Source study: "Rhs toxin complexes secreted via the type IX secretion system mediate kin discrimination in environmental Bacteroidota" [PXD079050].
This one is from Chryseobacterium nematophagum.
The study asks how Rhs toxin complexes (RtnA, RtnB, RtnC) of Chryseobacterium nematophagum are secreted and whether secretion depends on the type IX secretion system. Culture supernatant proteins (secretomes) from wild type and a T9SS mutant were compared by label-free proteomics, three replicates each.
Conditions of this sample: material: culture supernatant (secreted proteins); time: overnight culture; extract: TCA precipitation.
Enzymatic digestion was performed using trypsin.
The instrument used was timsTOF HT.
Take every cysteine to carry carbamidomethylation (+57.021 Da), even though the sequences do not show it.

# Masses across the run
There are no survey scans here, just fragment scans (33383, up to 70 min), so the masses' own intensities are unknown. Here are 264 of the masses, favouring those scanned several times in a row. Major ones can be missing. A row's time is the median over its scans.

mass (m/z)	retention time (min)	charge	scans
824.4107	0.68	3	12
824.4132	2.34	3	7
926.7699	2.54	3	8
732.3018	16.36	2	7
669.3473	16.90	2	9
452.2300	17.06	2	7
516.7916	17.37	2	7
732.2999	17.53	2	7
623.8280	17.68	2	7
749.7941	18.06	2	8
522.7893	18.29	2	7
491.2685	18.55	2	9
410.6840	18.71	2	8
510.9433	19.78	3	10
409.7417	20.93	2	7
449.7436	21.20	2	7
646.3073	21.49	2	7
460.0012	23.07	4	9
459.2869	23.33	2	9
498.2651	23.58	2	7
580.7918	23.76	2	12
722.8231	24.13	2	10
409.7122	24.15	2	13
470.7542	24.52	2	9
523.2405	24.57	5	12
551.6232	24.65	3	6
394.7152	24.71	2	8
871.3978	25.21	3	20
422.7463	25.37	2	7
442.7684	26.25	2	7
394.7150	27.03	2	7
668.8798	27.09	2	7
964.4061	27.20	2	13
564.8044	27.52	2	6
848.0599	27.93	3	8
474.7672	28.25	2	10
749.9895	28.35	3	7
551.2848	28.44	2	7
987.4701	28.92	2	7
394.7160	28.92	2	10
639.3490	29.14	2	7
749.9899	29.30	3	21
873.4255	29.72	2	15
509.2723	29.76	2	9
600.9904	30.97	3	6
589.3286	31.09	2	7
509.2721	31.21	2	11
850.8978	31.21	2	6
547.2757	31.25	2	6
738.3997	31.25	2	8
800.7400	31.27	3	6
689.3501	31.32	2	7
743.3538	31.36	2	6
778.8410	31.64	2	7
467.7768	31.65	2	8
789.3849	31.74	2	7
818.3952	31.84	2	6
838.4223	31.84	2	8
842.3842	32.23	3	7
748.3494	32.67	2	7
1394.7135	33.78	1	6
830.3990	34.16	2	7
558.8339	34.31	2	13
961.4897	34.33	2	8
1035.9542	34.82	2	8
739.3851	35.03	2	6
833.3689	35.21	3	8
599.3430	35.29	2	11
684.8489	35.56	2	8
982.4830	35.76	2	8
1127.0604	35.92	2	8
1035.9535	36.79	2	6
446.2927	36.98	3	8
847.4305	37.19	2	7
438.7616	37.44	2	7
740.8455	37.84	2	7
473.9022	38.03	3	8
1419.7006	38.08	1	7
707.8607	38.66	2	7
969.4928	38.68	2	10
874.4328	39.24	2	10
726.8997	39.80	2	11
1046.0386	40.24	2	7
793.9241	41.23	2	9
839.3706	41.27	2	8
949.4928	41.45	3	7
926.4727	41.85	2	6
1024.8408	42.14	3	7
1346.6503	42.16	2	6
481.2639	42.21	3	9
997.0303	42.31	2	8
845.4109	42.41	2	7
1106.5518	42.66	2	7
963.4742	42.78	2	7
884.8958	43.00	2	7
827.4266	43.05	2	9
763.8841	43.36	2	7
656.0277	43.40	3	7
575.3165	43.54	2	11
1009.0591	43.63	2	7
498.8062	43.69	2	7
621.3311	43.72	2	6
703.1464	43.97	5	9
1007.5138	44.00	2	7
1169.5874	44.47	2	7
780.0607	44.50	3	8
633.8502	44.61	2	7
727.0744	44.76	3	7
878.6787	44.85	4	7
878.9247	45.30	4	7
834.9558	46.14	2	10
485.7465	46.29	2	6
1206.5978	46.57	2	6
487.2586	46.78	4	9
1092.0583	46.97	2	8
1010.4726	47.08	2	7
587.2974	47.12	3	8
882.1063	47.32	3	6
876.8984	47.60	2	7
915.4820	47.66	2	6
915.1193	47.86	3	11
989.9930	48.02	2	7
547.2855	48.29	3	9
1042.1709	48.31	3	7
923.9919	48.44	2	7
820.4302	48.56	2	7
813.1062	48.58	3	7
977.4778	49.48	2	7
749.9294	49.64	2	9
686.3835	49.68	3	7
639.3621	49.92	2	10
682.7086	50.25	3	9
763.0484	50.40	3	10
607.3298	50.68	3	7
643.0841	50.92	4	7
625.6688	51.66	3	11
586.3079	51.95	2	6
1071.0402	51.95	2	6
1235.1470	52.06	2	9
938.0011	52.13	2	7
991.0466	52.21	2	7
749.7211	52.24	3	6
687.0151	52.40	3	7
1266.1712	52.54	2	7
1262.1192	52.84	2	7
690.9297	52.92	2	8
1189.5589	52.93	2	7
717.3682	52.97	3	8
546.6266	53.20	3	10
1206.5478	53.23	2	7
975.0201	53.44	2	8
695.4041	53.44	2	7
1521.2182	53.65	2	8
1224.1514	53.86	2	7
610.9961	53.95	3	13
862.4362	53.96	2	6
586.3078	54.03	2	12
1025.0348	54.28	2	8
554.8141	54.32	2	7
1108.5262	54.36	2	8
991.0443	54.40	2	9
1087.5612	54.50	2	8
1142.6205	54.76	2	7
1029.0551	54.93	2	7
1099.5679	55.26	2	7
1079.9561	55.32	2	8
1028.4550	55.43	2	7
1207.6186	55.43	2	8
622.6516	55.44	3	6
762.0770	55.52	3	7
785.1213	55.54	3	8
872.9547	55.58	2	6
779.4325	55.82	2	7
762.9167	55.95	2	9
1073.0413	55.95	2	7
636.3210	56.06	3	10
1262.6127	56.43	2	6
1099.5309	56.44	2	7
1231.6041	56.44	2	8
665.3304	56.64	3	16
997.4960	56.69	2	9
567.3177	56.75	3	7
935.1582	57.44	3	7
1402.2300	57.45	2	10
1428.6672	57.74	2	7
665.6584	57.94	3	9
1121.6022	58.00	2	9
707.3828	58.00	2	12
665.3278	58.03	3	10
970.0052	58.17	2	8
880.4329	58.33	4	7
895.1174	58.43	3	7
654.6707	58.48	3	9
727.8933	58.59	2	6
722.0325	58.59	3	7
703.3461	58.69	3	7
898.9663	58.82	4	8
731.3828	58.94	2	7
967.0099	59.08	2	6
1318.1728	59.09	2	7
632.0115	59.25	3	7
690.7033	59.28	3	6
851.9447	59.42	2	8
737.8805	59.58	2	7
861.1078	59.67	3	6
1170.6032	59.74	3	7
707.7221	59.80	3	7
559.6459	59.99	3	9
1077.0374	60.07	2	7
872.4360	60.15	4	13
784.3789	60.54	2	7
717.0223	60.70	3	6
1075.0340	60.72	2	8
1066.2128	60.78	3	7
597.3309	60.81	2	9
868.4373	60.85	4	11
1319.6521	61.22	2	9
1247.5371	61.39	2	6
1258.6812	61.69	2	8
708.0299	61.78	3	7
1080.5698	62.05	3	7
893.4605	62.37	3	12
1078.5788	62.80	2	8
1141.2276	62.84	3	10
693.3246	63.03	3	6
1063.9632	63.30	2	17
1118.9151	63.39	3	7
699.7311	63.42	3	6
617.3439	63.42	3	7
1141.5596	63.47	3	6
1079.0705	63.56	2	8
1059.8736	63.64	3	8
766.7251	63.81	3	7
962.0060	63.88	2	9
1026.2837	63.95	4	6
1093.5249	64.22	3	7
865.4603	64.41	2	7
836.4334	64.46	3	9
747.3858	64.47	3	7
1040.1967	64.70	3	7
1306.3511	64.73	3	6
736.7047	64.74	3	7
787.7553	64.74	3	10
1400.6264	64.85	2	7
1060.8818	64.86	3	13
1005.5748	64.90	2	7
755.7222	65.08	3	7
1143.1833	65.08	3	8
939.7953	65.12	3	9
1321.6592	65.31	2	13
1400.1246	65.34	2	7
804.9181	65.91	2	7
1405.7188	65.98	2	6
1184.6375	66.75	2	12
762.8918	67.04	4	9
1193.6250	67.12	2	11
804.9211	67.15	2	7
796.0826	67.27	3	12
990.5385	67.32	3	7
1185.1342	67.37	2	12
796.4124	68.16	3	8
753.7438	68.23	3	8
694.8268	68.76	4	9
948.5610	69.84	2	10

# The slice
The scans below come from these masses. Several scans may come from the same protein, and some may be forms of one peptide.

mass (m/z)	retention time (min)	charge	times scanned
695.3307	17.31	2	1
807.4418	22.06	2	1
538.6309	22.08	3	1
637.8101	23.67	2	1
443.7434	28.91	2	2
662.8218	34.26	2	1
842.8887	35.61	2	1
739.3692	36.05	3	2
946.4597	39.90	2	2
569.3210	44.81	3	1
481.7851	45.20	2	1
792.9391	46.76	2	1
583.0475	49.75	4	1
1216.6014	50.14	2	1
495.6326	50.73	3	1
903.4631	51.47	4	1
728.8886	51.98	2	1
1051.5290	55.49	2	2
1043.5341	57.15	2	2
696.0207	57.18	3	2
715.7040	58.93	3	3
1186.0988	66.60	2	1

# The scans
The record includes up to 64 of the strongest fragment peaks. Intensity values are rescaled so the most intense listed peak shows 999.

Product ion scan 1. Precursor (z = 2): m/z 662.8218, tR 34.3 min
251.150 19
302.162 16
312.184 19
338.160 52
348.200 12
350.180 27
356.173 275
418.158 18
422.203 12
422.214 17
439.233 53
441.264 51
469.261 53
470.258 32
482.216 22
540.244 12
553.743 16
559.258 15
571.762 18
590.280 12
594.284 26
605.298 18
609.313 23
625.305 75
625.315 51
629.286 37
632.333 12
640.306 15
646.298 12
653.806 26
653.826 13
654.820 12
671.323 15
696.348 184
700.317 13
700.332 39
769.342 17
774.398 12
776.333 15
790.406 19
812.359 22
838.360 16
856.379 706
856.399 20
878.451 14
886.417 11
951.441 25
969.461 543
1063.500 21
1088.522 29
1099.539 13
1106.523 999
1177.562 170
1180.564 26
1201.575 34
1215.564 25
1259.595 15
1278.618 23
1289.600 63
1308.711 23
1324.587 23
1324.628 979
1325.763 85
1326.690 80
Putative IDs:
1. FAHLCAWTYR (prob. 99%)
From: Citrate synthase (D1632_04080, A0A3M7LG39)
Explained peaks: 1106.523 y8, 1324.628 precursor, 856.379 y6, 969.461 y7, 356.173 b3, 696.348 y5, 1177.562 y9, 625.305 y4, 439.233 y3, 469.261 b4, 338.160 b3-H2O, 441.264 a4, 629.286 b5, 1088.522 y8-H2O, 653.806 precursor-H2O++, 951.441 y7-H2O, 482.216 int AHLC, 251.150 int HL, 418.158 int CAW, 838.360 y6-H2O, 700.317 b6, 422.203 y3-NH3, 886.417 b7

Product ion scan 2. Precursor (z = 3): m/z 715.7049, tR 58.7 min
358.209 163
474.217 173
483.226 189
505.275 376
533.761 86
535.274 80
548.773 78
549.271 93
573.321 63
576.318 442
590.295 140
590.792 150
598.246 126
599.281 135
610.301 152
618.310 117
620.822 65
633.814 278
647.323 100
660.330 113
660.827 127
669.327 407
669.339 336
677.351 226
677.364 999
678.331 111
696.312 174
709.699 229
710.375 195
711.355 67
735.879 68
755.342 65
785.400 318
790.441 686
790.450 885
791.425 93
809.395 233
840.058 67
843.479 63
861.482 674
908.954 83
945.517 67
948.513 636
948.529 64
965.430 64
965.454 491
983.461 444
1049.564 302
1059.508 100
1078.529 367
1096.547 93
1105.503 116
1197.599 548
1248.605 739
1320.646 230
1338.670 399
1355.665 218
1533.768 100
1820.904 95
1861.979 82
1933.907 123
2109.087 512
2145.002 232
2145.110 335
Putative IDs:
1. SAHPM[+15.9949]GVLSSLTSALTAFNPK (prob. 99%)
From: Citrate synthase (D1632_04080, A0A3M7LG39)
Explained peaks: 677.364 y6, 790.441 y7, 861.482 y8, 948.513 y9, 1197.599 b12, 965.454 b10-H2O, 983.461 b10, 576.318 y5, 669.327 b14-H2O++, 505.275 y4, 1078.529 b11-H2O, 2145.110 precursor, 785.400 b16++, 1049.564 y10, 633.814 b13-H2O++, 809.395 b8, 709.699 precursor-H2O+++, 1355.665 b14, 483.226 b10-H2O++, 696.312 b7, 358.209 y3, 590.792 b12-H2O++ iso1, 590.295 b12-H2O++, 660.330 y6-NH3, 678.331 b14++, 549.271 b11++ iso1, 1096.547 b11, 548.773 b11++, 573.321 y11-NH3++, 843.479 y8-H2O

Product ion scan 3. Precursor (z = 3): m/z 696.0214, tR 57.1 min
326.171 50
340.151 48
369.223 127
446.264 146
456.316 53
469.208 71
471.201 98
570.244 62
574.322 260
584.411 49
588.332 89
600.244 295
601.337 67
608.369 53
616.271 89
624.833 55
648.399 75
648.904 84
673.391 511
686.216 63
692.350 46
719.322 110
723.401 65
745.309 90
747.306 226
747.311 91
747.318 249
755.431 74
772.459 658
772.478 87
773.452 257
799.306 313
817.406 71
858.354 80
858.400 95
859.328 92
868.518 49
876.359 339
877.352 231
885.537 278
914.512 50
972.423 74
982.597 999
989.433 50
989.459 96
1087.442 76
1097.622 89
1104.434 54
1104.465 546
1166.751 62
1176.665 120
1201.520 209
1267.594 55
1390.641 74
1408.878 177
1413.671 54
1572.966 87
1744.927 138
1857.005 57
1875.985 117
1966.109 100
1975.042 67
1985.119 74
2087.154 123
Putative IDs:
1. MPNQEFEIDPIVVQALDK (prob. 99%)
From: Citrate synthase (D1632_04080, A0A3M7LG39)
Explained peaks: 982.597 y9, 772.459 y7, 1104.465 b9, 673.391 y6, 876.359 b7, 600.244 b5, 885.537 y8, 574.322 y5, 1201.520 b10, 446.264 y4, 719.322 a6, 471.201 b4, 859.328 b7-NH3, 747.311 b6, 1097.622 y10, 616.271 int PNQEF, 858.354 b7-H2O, 1087.442 b9-NH3, 755.431 y7-NH3, 972.423 b8-NH3, 469.208 int PNQE, 1413.671 b12, 326.171 int IDP, 989.433 b8, 868.518 y8-NH3
Probably co-isolated: GCSDHEIPENAYIELVEQLKPIVK/4 at m/z 696.11, with 456.316 y4, 584.411 y5, 686.216 b6, 799.306 b7, 1166.751 y10, 1408.878 y12

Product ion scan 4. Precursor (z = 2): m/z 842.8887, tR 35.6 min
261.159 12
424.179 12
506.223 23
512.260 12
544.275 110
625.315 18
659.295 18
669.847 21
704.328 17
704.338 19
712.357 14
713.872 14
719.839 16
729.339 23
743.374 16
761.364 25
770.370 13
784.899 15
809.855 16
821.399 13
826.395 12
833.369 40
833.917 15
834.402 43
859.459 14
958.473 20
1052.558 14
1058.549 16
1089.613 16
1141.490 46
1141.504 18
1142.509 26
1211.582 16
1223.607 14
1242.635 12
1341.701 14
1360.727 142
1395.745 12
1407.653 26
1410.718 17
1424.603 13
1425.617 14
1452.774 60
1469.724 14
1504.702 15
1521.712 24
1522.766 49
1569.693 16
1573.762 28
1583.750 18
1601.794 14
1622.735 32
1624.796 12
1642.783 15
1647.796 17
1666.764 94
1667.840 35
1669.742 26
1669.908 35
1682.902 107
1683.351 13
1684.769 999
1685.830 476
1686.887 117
Putative IDs:
1. YNLDMNFKDPADNK (prob. 90%)
From: Uncharacterized protein (D1632_05800, A0A3M7L8V0)
Explained peaks: 1684.769 precursor, 544.275 y5, 1407.653 y12, 761.364 y13++, 1521.712 y13, 506.223 b4, 1141.504 b9, 659.295 y6, 704.328 y12++, 1504.702 y13-NH3, 1425.617 b12 iso1, 770.370 y7-NH3, 1424.603 b12, 261.159 y2

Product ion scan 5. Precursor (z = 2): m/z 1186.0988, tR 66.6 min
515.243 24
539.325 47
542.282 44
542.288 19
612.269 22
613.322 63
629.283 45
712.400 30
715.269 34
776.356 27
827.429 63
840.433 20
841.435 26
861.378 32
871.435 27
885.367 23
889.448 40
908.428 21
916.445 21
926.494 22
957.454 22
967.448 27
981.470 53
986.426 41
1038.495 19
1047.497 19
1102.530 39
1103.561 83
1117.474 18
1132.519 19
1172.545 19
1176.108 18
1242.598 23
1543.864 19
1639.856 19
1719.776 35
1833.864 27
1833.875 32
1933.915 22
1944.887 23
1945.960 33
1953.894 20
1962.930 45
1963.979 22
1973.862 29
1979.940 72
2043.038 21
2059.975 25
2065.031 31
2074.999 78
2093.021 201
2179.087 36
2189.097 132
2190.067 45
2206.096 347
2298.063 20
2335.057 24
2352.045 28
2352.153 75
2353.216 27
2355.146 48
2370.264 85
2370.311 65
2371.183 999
Putative IDs:
1. LESGQNFIENEDKTNLFLLF (prob. 99%)
From: Lipoprotein (D1632_17455, A0A3M7L5T9)
Explained peaks: 2371.183 precursor, 2206.096 b19, 2093.021 b18, 2189.097 b19-NH3, 1103.561 b19++, 2074.999 b18-H2O, 1979.940 b17, 981.470 b17-H2O++, 539.325 y4, 1962.930 b17-NH3, 629.283 b6, 889.448 b8, 1719.776 b15, 2065.031 a18, 871.435 b8-H2O, 776.356 b7, 515.243 b5, 612.269 b6-NH3, 908.428 b16-NH3++, 1038.495 b18-NH3++, 1132.519 b10

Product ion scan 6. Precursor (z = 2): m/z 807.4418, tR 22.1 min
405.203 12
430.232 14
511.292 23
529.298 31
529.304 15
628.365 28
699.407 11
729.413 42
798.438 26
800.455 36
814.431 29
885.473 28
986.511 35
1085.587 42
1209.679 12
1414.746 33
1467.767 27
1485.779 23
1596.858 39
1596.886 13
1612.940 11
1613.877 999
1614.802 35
Putative IDs:
1. KAETVVADAPKVEEK (prob. 99%)
From: Large ribosomal subunit protein bL17 (rplQ, A0A3M7TBT7)
Explained peaks: 1613.877 precursor, 729.413 y6, 1085.587 y10, 800.455 y7, 986.511 y9, 1414.746 y13, 529.298 b5, 814.431 b8, 885.473 b9, 628.365 b6, 1467.767 b14, 798.438 precursor-H2O++, 1485.779 y14, 511.292 b5-H2O, 430.232 b4, 1209.679 b12, 405.203 y3, 699.407 b7

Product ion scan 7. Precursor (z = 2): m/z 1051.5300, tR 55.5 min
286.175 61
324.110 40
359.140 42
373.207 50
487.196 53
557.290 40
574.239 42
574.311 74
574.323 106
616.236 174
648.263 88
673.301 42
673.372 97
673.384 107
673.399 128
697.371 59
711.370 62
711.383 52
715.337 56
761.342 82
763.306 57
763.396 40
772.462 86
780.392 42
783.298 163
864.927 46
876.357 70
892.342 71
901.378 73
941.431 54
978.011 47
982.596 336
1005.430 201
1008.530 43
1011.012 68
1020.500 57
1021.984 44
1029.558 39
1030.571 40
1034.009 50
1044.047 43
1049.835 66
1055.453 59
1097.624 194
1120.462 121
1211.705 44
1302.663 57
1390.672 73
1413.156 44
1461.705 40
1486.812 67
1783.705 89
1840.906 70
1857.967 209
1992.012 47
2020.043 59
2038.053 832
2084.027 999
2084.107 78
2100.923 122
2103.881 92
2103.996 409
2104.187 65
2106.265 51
Against scan 3, the neutral mass is about 16.00 Da heavier. Shared peaks include scan 3's y5, y6, y7, y9 and y10. Moved by the same mass: scan 3's b4 to 487.196, b5 to 616.236, b6 to 763.306, b7 to 892.342, b8 to 1005.430.
Putative IDs:
1. M[+15.9949]PNQEFEIDPIVVQALDK (prob. 99%)
From: Citrate synthase (D1632_04080, A0A3M7LG39)
Explained peaks: 982.596 y9, 1857.967 y16, 1005.430 b8, 1097.624 y10, 616.236 b5, 1120.462 b9, 673.384 y6, 574.323 y5, 772.462 y7, 892.342 b7, 1840.906 b16, 1486.812 y13, 763.306 b6, 941.431 b8-CH4SO, 487.196 b4, 978.011 y17++, 359.140 b3, 557.290 y5-NH3

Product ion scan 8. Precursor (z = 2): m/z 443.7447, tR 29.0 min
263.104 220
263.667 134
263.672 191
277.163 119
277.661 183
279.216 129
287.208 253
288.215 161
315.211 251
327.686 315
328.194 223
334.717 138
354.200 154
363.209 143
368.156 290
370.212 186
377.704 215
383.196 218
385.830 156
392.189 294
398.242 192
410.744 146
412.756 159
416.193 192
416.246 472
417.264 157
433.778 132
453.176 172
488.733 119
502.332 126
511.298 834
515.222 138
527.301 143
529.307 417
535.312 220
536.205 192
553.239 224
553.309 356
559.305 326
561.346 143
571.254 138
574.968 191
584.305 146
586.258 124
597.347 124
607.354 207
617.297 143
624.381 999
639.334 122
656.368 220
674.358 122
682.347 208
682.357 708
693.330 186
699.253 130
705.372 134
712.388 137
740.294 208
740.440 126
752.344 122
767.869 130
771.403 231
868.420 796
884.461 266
Putative IDs: none found

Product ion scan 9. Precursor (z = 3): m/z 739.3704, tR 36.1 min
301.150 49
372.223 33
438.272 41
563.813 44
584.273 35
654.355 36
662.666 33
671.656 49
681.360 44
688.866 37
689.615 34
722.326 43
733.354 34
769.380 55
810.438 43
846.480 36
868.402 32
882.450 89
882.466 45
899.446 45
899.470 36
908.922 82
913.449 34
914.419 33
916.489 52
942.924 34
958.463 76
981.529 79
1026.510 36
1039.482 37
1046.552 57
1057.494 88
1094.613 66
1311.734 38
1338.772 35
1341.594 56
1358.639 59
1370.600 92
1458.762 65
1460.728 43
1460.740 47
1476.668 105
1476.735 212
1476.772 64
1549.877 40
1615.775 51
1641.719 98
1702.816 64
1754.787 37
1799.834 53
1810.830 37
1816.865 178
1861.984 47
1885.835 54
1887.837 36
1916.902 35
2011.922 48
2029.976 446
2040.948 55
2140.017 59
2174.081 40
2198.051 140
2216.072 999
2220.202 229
Putative IDs:
1. SVNVNSKEEMDHAAELMIAK (prob. 99%)
From: Citrate synthase (D1632_04080, A0A3M7LG39)
Explained peaks: 2216.072 precursor, 2029.976 y18, 1816.865 y16, 1641.719 b15, 1370.600 b12, 908.922 y16++, 958.463 y17++, 1702.816 y15, 1358.639 y12, 1341.594 y12-NH3, 1885.835 b17, 1799.834 y16-NH3, 1615.775 y14, 301.150 b3, 2011.922 y18-H2O, 1754.787 b16, 846.480 y8, 584.273 b6-NH3, 733.354 precursor-H2O+++

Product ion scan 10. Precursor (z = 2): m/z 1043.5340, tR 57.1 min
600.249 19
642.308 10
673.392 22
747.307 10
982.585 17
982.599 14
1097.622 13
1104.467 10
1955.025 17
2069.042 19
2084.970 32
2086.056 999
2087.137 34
The same neutral mass as scan 3, at another charge and at about the same time. Shared peaks include that scan's b5, b9, y6, y9 and y10.
Putative IDs:
1. MPNQEFEIDPIVVQALDK (prob. 90%)
From: Citrate synthase (D1632_04080, A0A3M7LG39)
Explained peaks: 2086.056 precursor, 673.392 y6, 600.249 b5, 1955.025 y17, 982.599 y9, 1097.622 y10, 1104.467 b9

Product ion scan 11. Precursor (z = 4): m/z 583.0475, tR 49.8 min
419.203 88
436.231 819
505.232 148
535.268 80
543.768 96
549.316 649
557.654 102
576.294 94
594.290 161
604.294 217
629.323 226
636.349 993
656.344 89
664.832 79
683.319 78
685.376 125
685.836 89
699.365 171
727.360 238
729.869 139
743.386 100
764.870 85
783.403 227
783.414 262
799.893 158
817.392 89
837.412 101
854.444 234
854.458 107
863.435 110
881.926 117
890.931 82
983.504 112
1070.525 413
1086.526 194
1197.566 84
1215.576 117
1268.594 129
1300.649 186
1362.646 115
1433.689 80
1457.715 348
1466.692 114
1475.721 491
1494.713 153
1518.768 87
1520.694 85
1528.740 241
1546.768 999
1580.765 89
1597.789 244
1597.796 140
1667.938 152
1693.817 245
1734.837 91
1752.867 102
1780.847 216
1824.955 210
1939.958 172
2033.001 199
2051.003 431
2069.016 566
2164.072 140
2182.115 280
Putative IDs: no reliable match

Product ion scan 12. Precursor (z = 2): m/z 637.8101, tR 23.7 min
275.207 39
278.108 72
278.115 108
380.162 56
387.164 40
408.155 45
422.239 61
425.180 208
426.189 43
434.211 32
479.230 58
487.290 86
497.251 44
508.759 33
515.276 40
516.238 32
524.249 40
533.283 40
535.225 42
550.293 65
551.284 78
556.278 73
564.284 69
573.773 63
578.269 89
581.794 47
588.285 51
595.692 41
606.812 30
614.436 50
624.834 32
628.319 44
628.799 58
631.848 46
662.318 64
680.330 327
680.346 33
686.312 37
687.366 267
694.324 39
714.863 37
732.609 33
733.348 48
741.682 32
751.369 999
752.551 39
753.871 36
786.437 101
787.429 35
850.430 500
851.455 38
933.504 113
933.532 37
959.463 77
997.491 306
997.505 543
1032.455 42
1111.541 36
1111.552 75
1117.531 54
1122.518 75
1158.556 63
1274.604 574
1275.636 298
Putative IDs:
1. YNFVAEEM[+15.9949]KK (prob. 99%)
From: Citrate synthase (D1632_04080, A0A3M7LG39)
Explained peaks: 751.369 y6, 1274.604 precursor, 997.505 y8, 850.430 y7, 680.330 y5, 687.366 y6-CH4SO, 425.180 b3, 933.504 y8-CH4SO, 278.115 b2, 786.437 y7-CH4SO, 578.269 b5-NH3, 487.290 y4-CH4SO, 551.284 y4, 556.278 y9++, 662.318 y5-H2O, 422.239 y3, 628.799 precursor-H2O++, 733.348 y6-H2O, 408.155 b3-NH3, 524.249 b4, 533.283 y4-H2O, 275.207 y2, 1111.541 y9

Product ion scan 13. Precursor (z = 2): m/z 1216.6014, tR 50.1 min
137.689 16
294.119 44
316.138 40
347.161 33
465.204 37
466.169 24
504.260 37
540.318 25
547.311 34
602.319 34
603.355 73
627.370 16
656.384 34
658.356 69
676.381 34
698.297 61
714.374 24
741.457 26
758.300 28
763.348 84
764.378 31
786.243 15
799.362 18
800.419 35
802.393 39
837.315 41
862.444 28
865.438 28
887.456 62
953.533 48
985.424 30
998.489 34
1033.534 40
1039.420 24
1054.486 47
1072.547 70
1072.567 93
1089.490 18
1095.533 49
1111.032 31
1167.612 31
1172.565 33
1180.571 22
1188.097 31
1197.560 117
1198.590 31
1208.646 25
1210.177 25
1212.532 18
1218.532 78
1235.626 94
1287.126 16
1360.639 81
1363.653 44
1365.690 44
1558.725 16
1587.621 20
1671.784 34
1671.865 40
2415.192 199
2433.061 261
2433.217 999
Putative IDs:
1. VILNYAGSSYEYPIVDSTIGDR (prob. 90%)
From: Citrate synthase (D1632_04080, A0A3M7LG39)
Explained peaks: 1197.560 b11, 1235.626 y11, 1072.567 y10, 763.348 y7, 1360.639 b12, 603.355 b5, 887.456 b9-H2O, 800.419 b8-H2O, 656.384 b6-H2O, 347.161 y3, 764.378 y13++, 714.374 b7-NH3, 1180.571 b11-NH3, 799.362 y14-NH3++

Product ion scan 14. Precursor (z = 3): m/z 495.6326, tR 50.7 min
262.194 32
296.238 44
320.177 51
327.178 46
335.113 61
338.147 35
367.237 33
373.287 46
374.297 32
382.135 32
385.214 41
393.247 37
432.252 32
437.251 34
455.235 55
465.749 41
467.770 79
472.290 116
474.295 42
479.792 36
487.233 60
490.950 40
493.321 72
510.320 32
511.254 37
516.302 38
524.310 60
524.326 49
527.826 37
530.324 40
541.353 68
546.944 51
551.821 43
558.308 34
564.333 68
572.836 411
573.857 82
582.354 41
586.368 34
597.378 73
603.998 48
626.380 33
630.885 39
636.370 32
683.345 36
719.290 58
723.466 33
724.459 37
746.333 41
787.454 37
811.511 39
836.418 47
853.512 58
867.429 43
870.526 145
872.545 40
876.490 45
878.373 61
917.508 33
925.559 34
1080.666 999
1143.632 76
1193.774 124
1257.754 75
Putative IDs:
1. INIPIFVM[+15.9949]IRPR (prob. 99%)
From: PF03932 family protein CutC (cutC, A0A3M7LAL6)
Explained peaks: 1080.666 y9-CH4SO, 572.836 y9++, 870.526 y7-CH4SO, 467.770 y7++, 1257.754 y10, 541.353 y4, 564.333 y9-NH3++, 524.310 y8++, 524.326 y4-NH3, 474.295 precursor-CH4SO+++, 787.454 y6, 723.466 y6-CH4SO, 917.508 y7-NH3

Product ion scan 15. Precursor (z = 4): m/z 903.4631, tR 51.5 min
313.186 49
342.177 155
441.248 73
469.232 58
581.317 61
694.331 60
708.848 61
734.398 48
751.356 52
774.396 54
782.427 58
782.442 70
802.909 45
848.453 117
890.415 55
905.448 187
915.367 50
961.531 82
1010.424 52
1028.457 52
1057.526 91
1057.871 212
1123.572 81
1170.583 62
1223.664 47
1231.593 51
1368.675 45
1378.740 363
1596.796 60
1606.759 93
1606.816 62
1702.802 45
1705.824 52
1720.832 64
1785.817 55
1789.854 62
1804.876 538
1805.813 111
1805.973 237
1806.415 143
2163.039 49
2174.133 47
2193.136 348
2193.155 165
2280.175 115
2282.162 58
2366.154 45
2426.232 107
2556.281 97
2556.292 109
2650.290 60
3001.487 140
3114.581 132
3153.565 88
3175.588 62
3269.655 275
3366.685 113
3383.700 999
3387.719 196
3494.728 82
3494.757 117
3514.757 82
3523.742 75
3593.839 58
Putative IDs:
1. VQNVGIDSNKEFSPITYIHNMYVLNSSGDKIK (prob. 90%)
From: Uncharacterized protein (D1632_08510, A0A3M7LBS2)
Explained peaks: 3383.700 y30, 2193.136 y19, 3269.655 y29, 342.177 b3, 848.453 y8, 2280.175 y20, 3366.685 y30-NH3, 2556.281 y22, 1057.526 y28+++, 3153.565 y28-NH3, 961.531 y9, 3494.728 y31-NH3, 441.248 b4, 2650.290 b23, 734.398 y7, 1223.664 y11

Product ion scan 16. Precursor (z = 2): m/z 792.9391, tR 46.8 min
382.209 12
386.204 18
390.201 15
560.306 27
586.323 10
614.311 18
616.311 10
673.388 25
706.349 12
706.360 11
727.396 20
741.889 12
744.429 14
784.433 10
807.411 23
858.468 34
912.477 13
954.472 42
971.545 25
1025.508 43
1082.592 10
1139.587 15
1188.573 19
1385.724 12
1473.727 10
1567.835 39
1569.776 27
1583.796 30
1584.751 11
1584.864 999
Putative IDs:
1. KAADDILNALGIQDK (prob. 99%)
From: Citrate synthase (D1632_04080, A0A3M7LG39)
Explained peaks: 1584.864 precursor, 858.468 y8, 560.306 y5, 971.545 y9, 673.388 y6, 727.396 b7, 614.311 b6, 386.204 b4, 390.201 y3, 744.429 y7, 912.477 b9, 1385.724 y13, 586.323 a6, 784.433 precursor-NH3++, 1082.592 b11

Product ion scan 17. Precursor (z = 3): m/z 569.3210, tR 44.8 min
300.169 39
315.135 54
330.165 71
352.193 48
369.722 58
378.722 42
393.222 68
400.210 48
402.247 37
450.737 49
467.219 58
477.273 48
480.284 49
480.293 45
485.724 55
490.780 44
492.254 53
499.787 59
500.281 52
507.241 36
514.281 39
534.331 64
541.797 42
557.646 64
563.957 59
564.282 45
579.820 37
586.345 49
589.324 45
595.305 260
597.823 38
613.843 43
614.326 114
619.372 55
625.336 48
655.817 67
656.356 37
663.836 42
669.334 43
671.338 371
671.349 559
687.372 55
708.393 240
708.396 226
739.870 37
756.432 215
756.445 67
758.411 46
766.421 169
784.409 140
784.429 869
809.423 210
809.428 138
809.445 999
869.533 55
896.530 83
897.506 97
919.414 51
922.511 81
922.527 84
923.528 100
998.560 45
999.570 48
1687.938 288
Putative IDs:
1. LRDQTGLITLDLGYK (prob. 99%)
From: Citrate synthase (D1632_04080, A0A3M7LG39)
Explained peaks: 809.445 y7, 784.429 b7, 671.349 b6, 595.305 y5, 708.393 y6, 756.432 a7, 766.421 b7-H2O, 614.326 b5, 897.506 b8, 922.527 y8, 330.165 int TLD, 499.787 b9++, 480.284 y4, 999.570 b9 iso1, 998.560 b9, 490.780 b9-H2O++, 613.843 b11++

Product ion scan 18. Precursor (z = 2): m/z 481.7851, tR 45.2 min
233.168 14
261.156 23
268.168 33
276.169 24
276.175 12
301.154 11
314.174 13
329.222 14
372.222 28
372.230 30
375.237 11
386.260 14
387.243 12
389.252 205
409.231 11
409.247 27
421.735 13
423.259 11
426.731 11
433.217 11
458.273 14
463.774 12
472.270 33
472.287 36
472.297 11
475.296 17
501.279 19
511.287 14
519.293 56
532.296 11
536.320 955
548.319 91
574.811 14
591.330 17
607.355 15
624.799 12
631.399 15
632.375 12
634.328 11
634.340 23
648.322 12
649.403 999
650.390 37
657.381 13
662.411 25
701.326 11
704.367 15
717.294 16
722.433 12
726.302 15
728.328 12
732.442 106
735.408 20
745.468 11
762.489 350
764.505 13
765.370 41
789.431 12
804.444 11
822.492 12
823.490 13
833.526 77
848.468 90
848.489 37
Putative IDs:
1. EAILFLTR (prob. 99%)
From: GNAT family N-acetyltransferase (D1632_15825, A0A3M7L9Y2)
Explained peaks: 649.403 y5, 536.320 y4, 762.489 y6, 389.252 y3, 833.526 y7, 519.293 y4-NH3, 372.222 y3-NH3, 409.247 b4-H2O, 276.169 y2, 475.296 int LFLT, 631.399 y5-H2O, 314.174 b3, 632.375 y5-NH3, 745.468 y6-NH3

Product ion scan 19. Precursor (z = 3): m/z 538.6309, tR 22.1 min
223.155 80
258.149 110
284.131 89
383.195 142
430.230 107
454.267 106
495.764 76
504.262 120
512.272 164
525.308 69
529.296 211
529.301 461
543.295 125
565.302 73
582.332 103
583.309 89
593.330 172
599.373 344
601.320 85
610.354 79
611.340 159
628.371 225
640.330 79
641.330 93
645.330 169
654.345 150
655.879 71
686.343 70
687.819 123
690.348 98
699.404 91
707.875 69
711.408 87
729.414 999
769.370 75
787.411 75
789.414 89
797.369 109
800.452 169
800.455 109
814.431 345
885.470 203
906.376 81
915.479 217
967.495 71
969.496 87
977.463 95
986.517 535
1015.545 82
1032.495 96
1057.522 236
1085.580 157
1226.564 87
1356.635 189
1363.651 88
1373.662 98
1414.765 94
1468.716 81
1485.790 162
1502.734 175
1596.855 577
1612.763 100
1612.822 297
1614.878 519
Same neutral mass as scan 6, at another charge and at about the same time. The peaks in common include scan 6's b7, b8, b9, y6, y7, y9, y10 and y14.
Putative IDs:
1. KAETVVADAPKVEEK (prob. 99%)
From: Large ribosomal subunit protein bL17 (rplQ, A0A3M7TBT7)
Explained peaks: 729.414 y6, 986.517 y9, 814.431 b8, 628.371 b6, 915.479 y8, 529.296 b5, 885.470 b9, 800.452 y7, 512.272 b5-NH3, 1485.790 y14, 611.340 b6-NH3, 1085.580 y10, 543.295 y10++, 504.262 y4, 430.230 b4, 454.267 int PKVE, 699.404 b7, 583.309 int PKVEE, 711.408 y6-H2O, 969.496 y9-NH3, 610.354 b6-H2O, 707.875 y13++

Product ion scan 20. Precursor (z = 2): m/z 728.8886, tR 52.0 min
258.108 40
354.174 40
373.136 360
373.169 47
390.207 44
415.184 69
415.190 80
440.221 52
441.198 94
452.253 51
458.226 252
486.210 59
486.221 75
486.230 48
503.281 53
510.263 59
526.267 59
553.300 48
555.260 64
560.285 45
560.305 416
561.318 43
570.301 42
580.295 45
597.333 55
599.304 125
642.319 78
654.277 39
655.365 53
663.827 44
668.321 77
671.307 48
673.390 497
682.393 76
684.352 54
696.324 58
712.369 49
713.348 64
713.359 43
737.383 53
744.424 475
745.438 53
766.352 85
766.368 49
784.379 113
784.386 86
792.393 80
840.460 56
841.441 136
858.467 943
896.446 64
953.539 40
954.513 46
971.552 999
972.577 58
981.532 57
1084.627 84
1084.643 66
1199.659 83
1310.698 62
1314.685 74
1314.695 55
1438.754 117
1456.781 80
Against scan 16, the neutral mass is about 128.10 Da lighter. The peaks in common include that scan's y5, y6, y7, y8 and y9. Shifted by that mass: that scan's b4 to 258.108 (b3 here), b6 to 486.221 (b5 here), b7 to 599.304 (b6 here), b9 to 784.386 (b8 here).
Putative IDs:
1. AADDILNALGIQDK (prob. 99%)
From: Citrate synthase (D1632_04080, A0A3M7LG39)
Explained peaks: 971.552 y9, 858.467 y8, 673.390 y6, 744.424 y7, 560.305 y5, 373.136 b4, 458.226 a5, 841.441 y8-NH3, 599.304 b6, 784.386 b8, 1199.659 y11, 486.221 b5, 415.184 int ADDI, 1084.643 y10, 713.348 b7, 696.324 b7-NH3, 840.460 y8-H2O, 1314.695 y12, 503.281 y4, 766.368 b8-H2O, 373.169 y3-NH3, 258.108 b3, 953.539 y9-H2O

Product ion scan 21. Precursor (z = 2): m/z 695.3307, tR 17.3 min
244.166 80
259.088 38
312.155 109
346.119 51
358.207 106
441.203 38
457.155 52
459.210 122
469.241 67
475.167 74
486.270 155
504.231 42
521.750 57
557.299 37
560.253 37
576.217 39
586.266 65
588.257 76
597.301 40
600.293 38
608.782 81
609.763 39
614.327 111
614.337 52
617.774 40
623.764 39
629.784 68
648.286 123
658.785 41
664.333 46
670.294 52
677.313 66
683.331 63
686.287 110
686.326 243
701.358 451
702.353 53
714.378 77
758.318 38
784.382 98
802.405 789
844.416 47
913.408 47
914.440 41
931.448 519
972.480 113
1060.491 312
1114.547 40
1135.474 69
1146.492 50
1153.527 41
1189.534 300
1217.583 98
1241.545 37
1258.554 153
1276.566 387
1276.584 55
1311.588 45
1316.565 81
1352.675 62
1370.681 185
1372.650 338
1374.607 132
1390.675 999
Putative IDs:
1. ISEEETSQQNPK (prob. 99%)
From: Uncharacterized protein (D1632_05800, A0A3M7L8V0)
Explained peaks: 802.405 y7, 931.448 y8, 701.358 y6, 1276.566 y11, 1060.491 y9, 1189.534 y10, 686.326 precursor-H2O++, 486.270 y4, 1258.554 y11-H2O, 459.210 b4, 614.327 y5, 312.155 b3-H2O, 358.207 y3, 244.166 y2, 588.257 b5, 475.167 int SEEE, 629.784 y11-H2O++, 469.241 y4-NH3, 586.266 y10-H2O++, 1146.492 b10, 597.301 y5-NH3, 758.318 b7-H2O, 560.253 a5

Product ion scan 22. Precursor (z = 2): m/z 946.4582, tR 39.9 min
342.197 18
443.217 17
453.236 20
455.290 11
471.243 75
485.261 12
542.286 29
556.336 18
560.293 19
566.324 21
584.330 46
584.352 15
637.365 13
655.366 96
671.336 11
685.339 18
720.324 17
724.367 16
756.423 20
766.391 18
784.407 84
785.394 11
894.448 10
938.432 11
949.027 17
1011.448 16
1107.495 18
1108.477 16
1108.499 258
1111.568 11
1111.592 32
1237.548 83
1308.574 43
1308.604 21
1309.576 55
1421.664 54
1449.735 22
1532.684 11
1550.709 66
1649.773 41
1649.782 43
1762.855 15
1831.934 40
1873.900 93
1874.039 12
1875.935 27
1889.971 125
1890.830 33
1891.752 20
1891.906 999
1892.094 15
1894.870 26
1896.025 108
Putative IDs:
1. ELVELAEPYQCTFHR (prob. 99%)
From: PF03932 family protein CutC (cutC, A0A3M7LAL6)
Explained peaks: 1891.906 precursor, 1108.499 y8, 655.366 b6, 784.407 b7, 1237.548 y9, 471.243 b4, 1550.709 y12, 1309.576 y10 iso1, 1421.664 y11, 584.330 b5, 1308.574 y10, 1649.773 y13, 542.286 y4-H2O, 566.324 b5-H2O, 453.236 b4-H2O, 560.293 y4, 556.336 a5, 766.391 b7-H2O, 720.324 y5, 1011.448 y7, 1762.855 y14, 1532.684 y12-H2O

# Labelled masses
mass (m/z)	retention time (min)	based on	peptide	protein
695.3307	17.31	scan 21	ISEEETSQQNPK	Uncharacterized protein (A0A3M7L8V0)
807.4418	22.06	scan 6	KAETVVADAPKVEEK	rplQ
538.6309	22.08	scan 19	KAETVVADAPKVEEK	rplQ
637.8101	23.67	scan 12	YNFVAEEM[+15.9949]KK	Citrate synthase (A0A3M7LG39)
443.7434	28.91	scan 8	unlabelled	-
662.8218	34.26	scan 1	FAHLCAWTYR	Citrate synthase (A0A3M7LG39)
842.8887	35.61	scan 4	YNLDMNFKDPADNK	Uncharacterized protein (A0A3M7L8V0)
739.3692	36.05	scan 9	SVNVNSKEEMDHAAELMIAK	Citrate synthase (A0A3M7LG39)
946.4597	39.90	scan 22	ELVELAEPYQCTFHR	cutC
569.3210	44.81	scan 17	LRDQTGLITLDLGYK	Citrate synthase (A0A3M7LG39)
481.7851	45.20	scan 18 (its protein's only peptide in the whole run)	EAILFLTR	GNAT family N-acetyltransferase (A0A3M7L9Y2) (rests on one peptide)
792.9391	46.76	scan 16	KAADDILNALGIQDK	Citrate synthase (A0A3M7LG39)
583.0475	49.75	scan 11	unlabelled	-
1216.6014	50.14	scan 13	VILNYAGSSYEYPIVDSTIGDR	Citrate synthase (A0A3M7LG39)
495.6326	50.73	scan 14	INIPIFVM[+15.9949]IRPR	cutC
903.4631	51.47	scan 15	VQNVGIDSNKEFSPITYIHNMYVLNSSGDKIK	Uncharacterized protein (A0A3M7LBS2)
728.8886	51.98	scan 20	AADDILNALGIQDK	Citrate synthase (A0A3M7LG39)
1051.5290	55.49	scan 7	M[+15.9949]PNQEFEIDPIVVQALDK	Citrate synthase (A0A3M7LG39)
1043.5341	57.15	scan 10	MPNQEFEIDPIVVQALDK	Citrate synthase (A0A3M7LG39)
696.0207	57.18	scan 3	MPNQEFEIDPIVVQALDK	Citrate synthase (A0A3M7LG39)
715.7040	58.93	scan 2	SAHPM[+15.9949]GVLSSLTSALTAFNPK	Citrate synthase (A0A3M7LG39)
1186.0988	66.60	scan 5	LESGQNFIENEDKTNLFLLF	Lipoprotein (A0A3M7L5T9)

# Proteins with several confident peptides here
- Scans 1, 2, 3, 7, 9, 10, 12, 13, 16, 17 and 20: 9 peptides of Citrate synthase (D1632_04080, A0A3M7LG39). These scans cover residues 6-27, 34-48, 111-120, 128-178, 205-222 and 322-336 of its 428 residues.
- Scans 4 and 21: 2 peptides of Uncharacterized protein (D1632_05800, A0A3M7L8V0). These scans cover residues 28-39 and 141-154 of its 199 residues.
- Scans 14 and 22: 2 peptides of PF03932 family protein CutC (cutC, A0A3M7LAL6). These scans cover residues 50-61 and 108-122 of its 220 residues.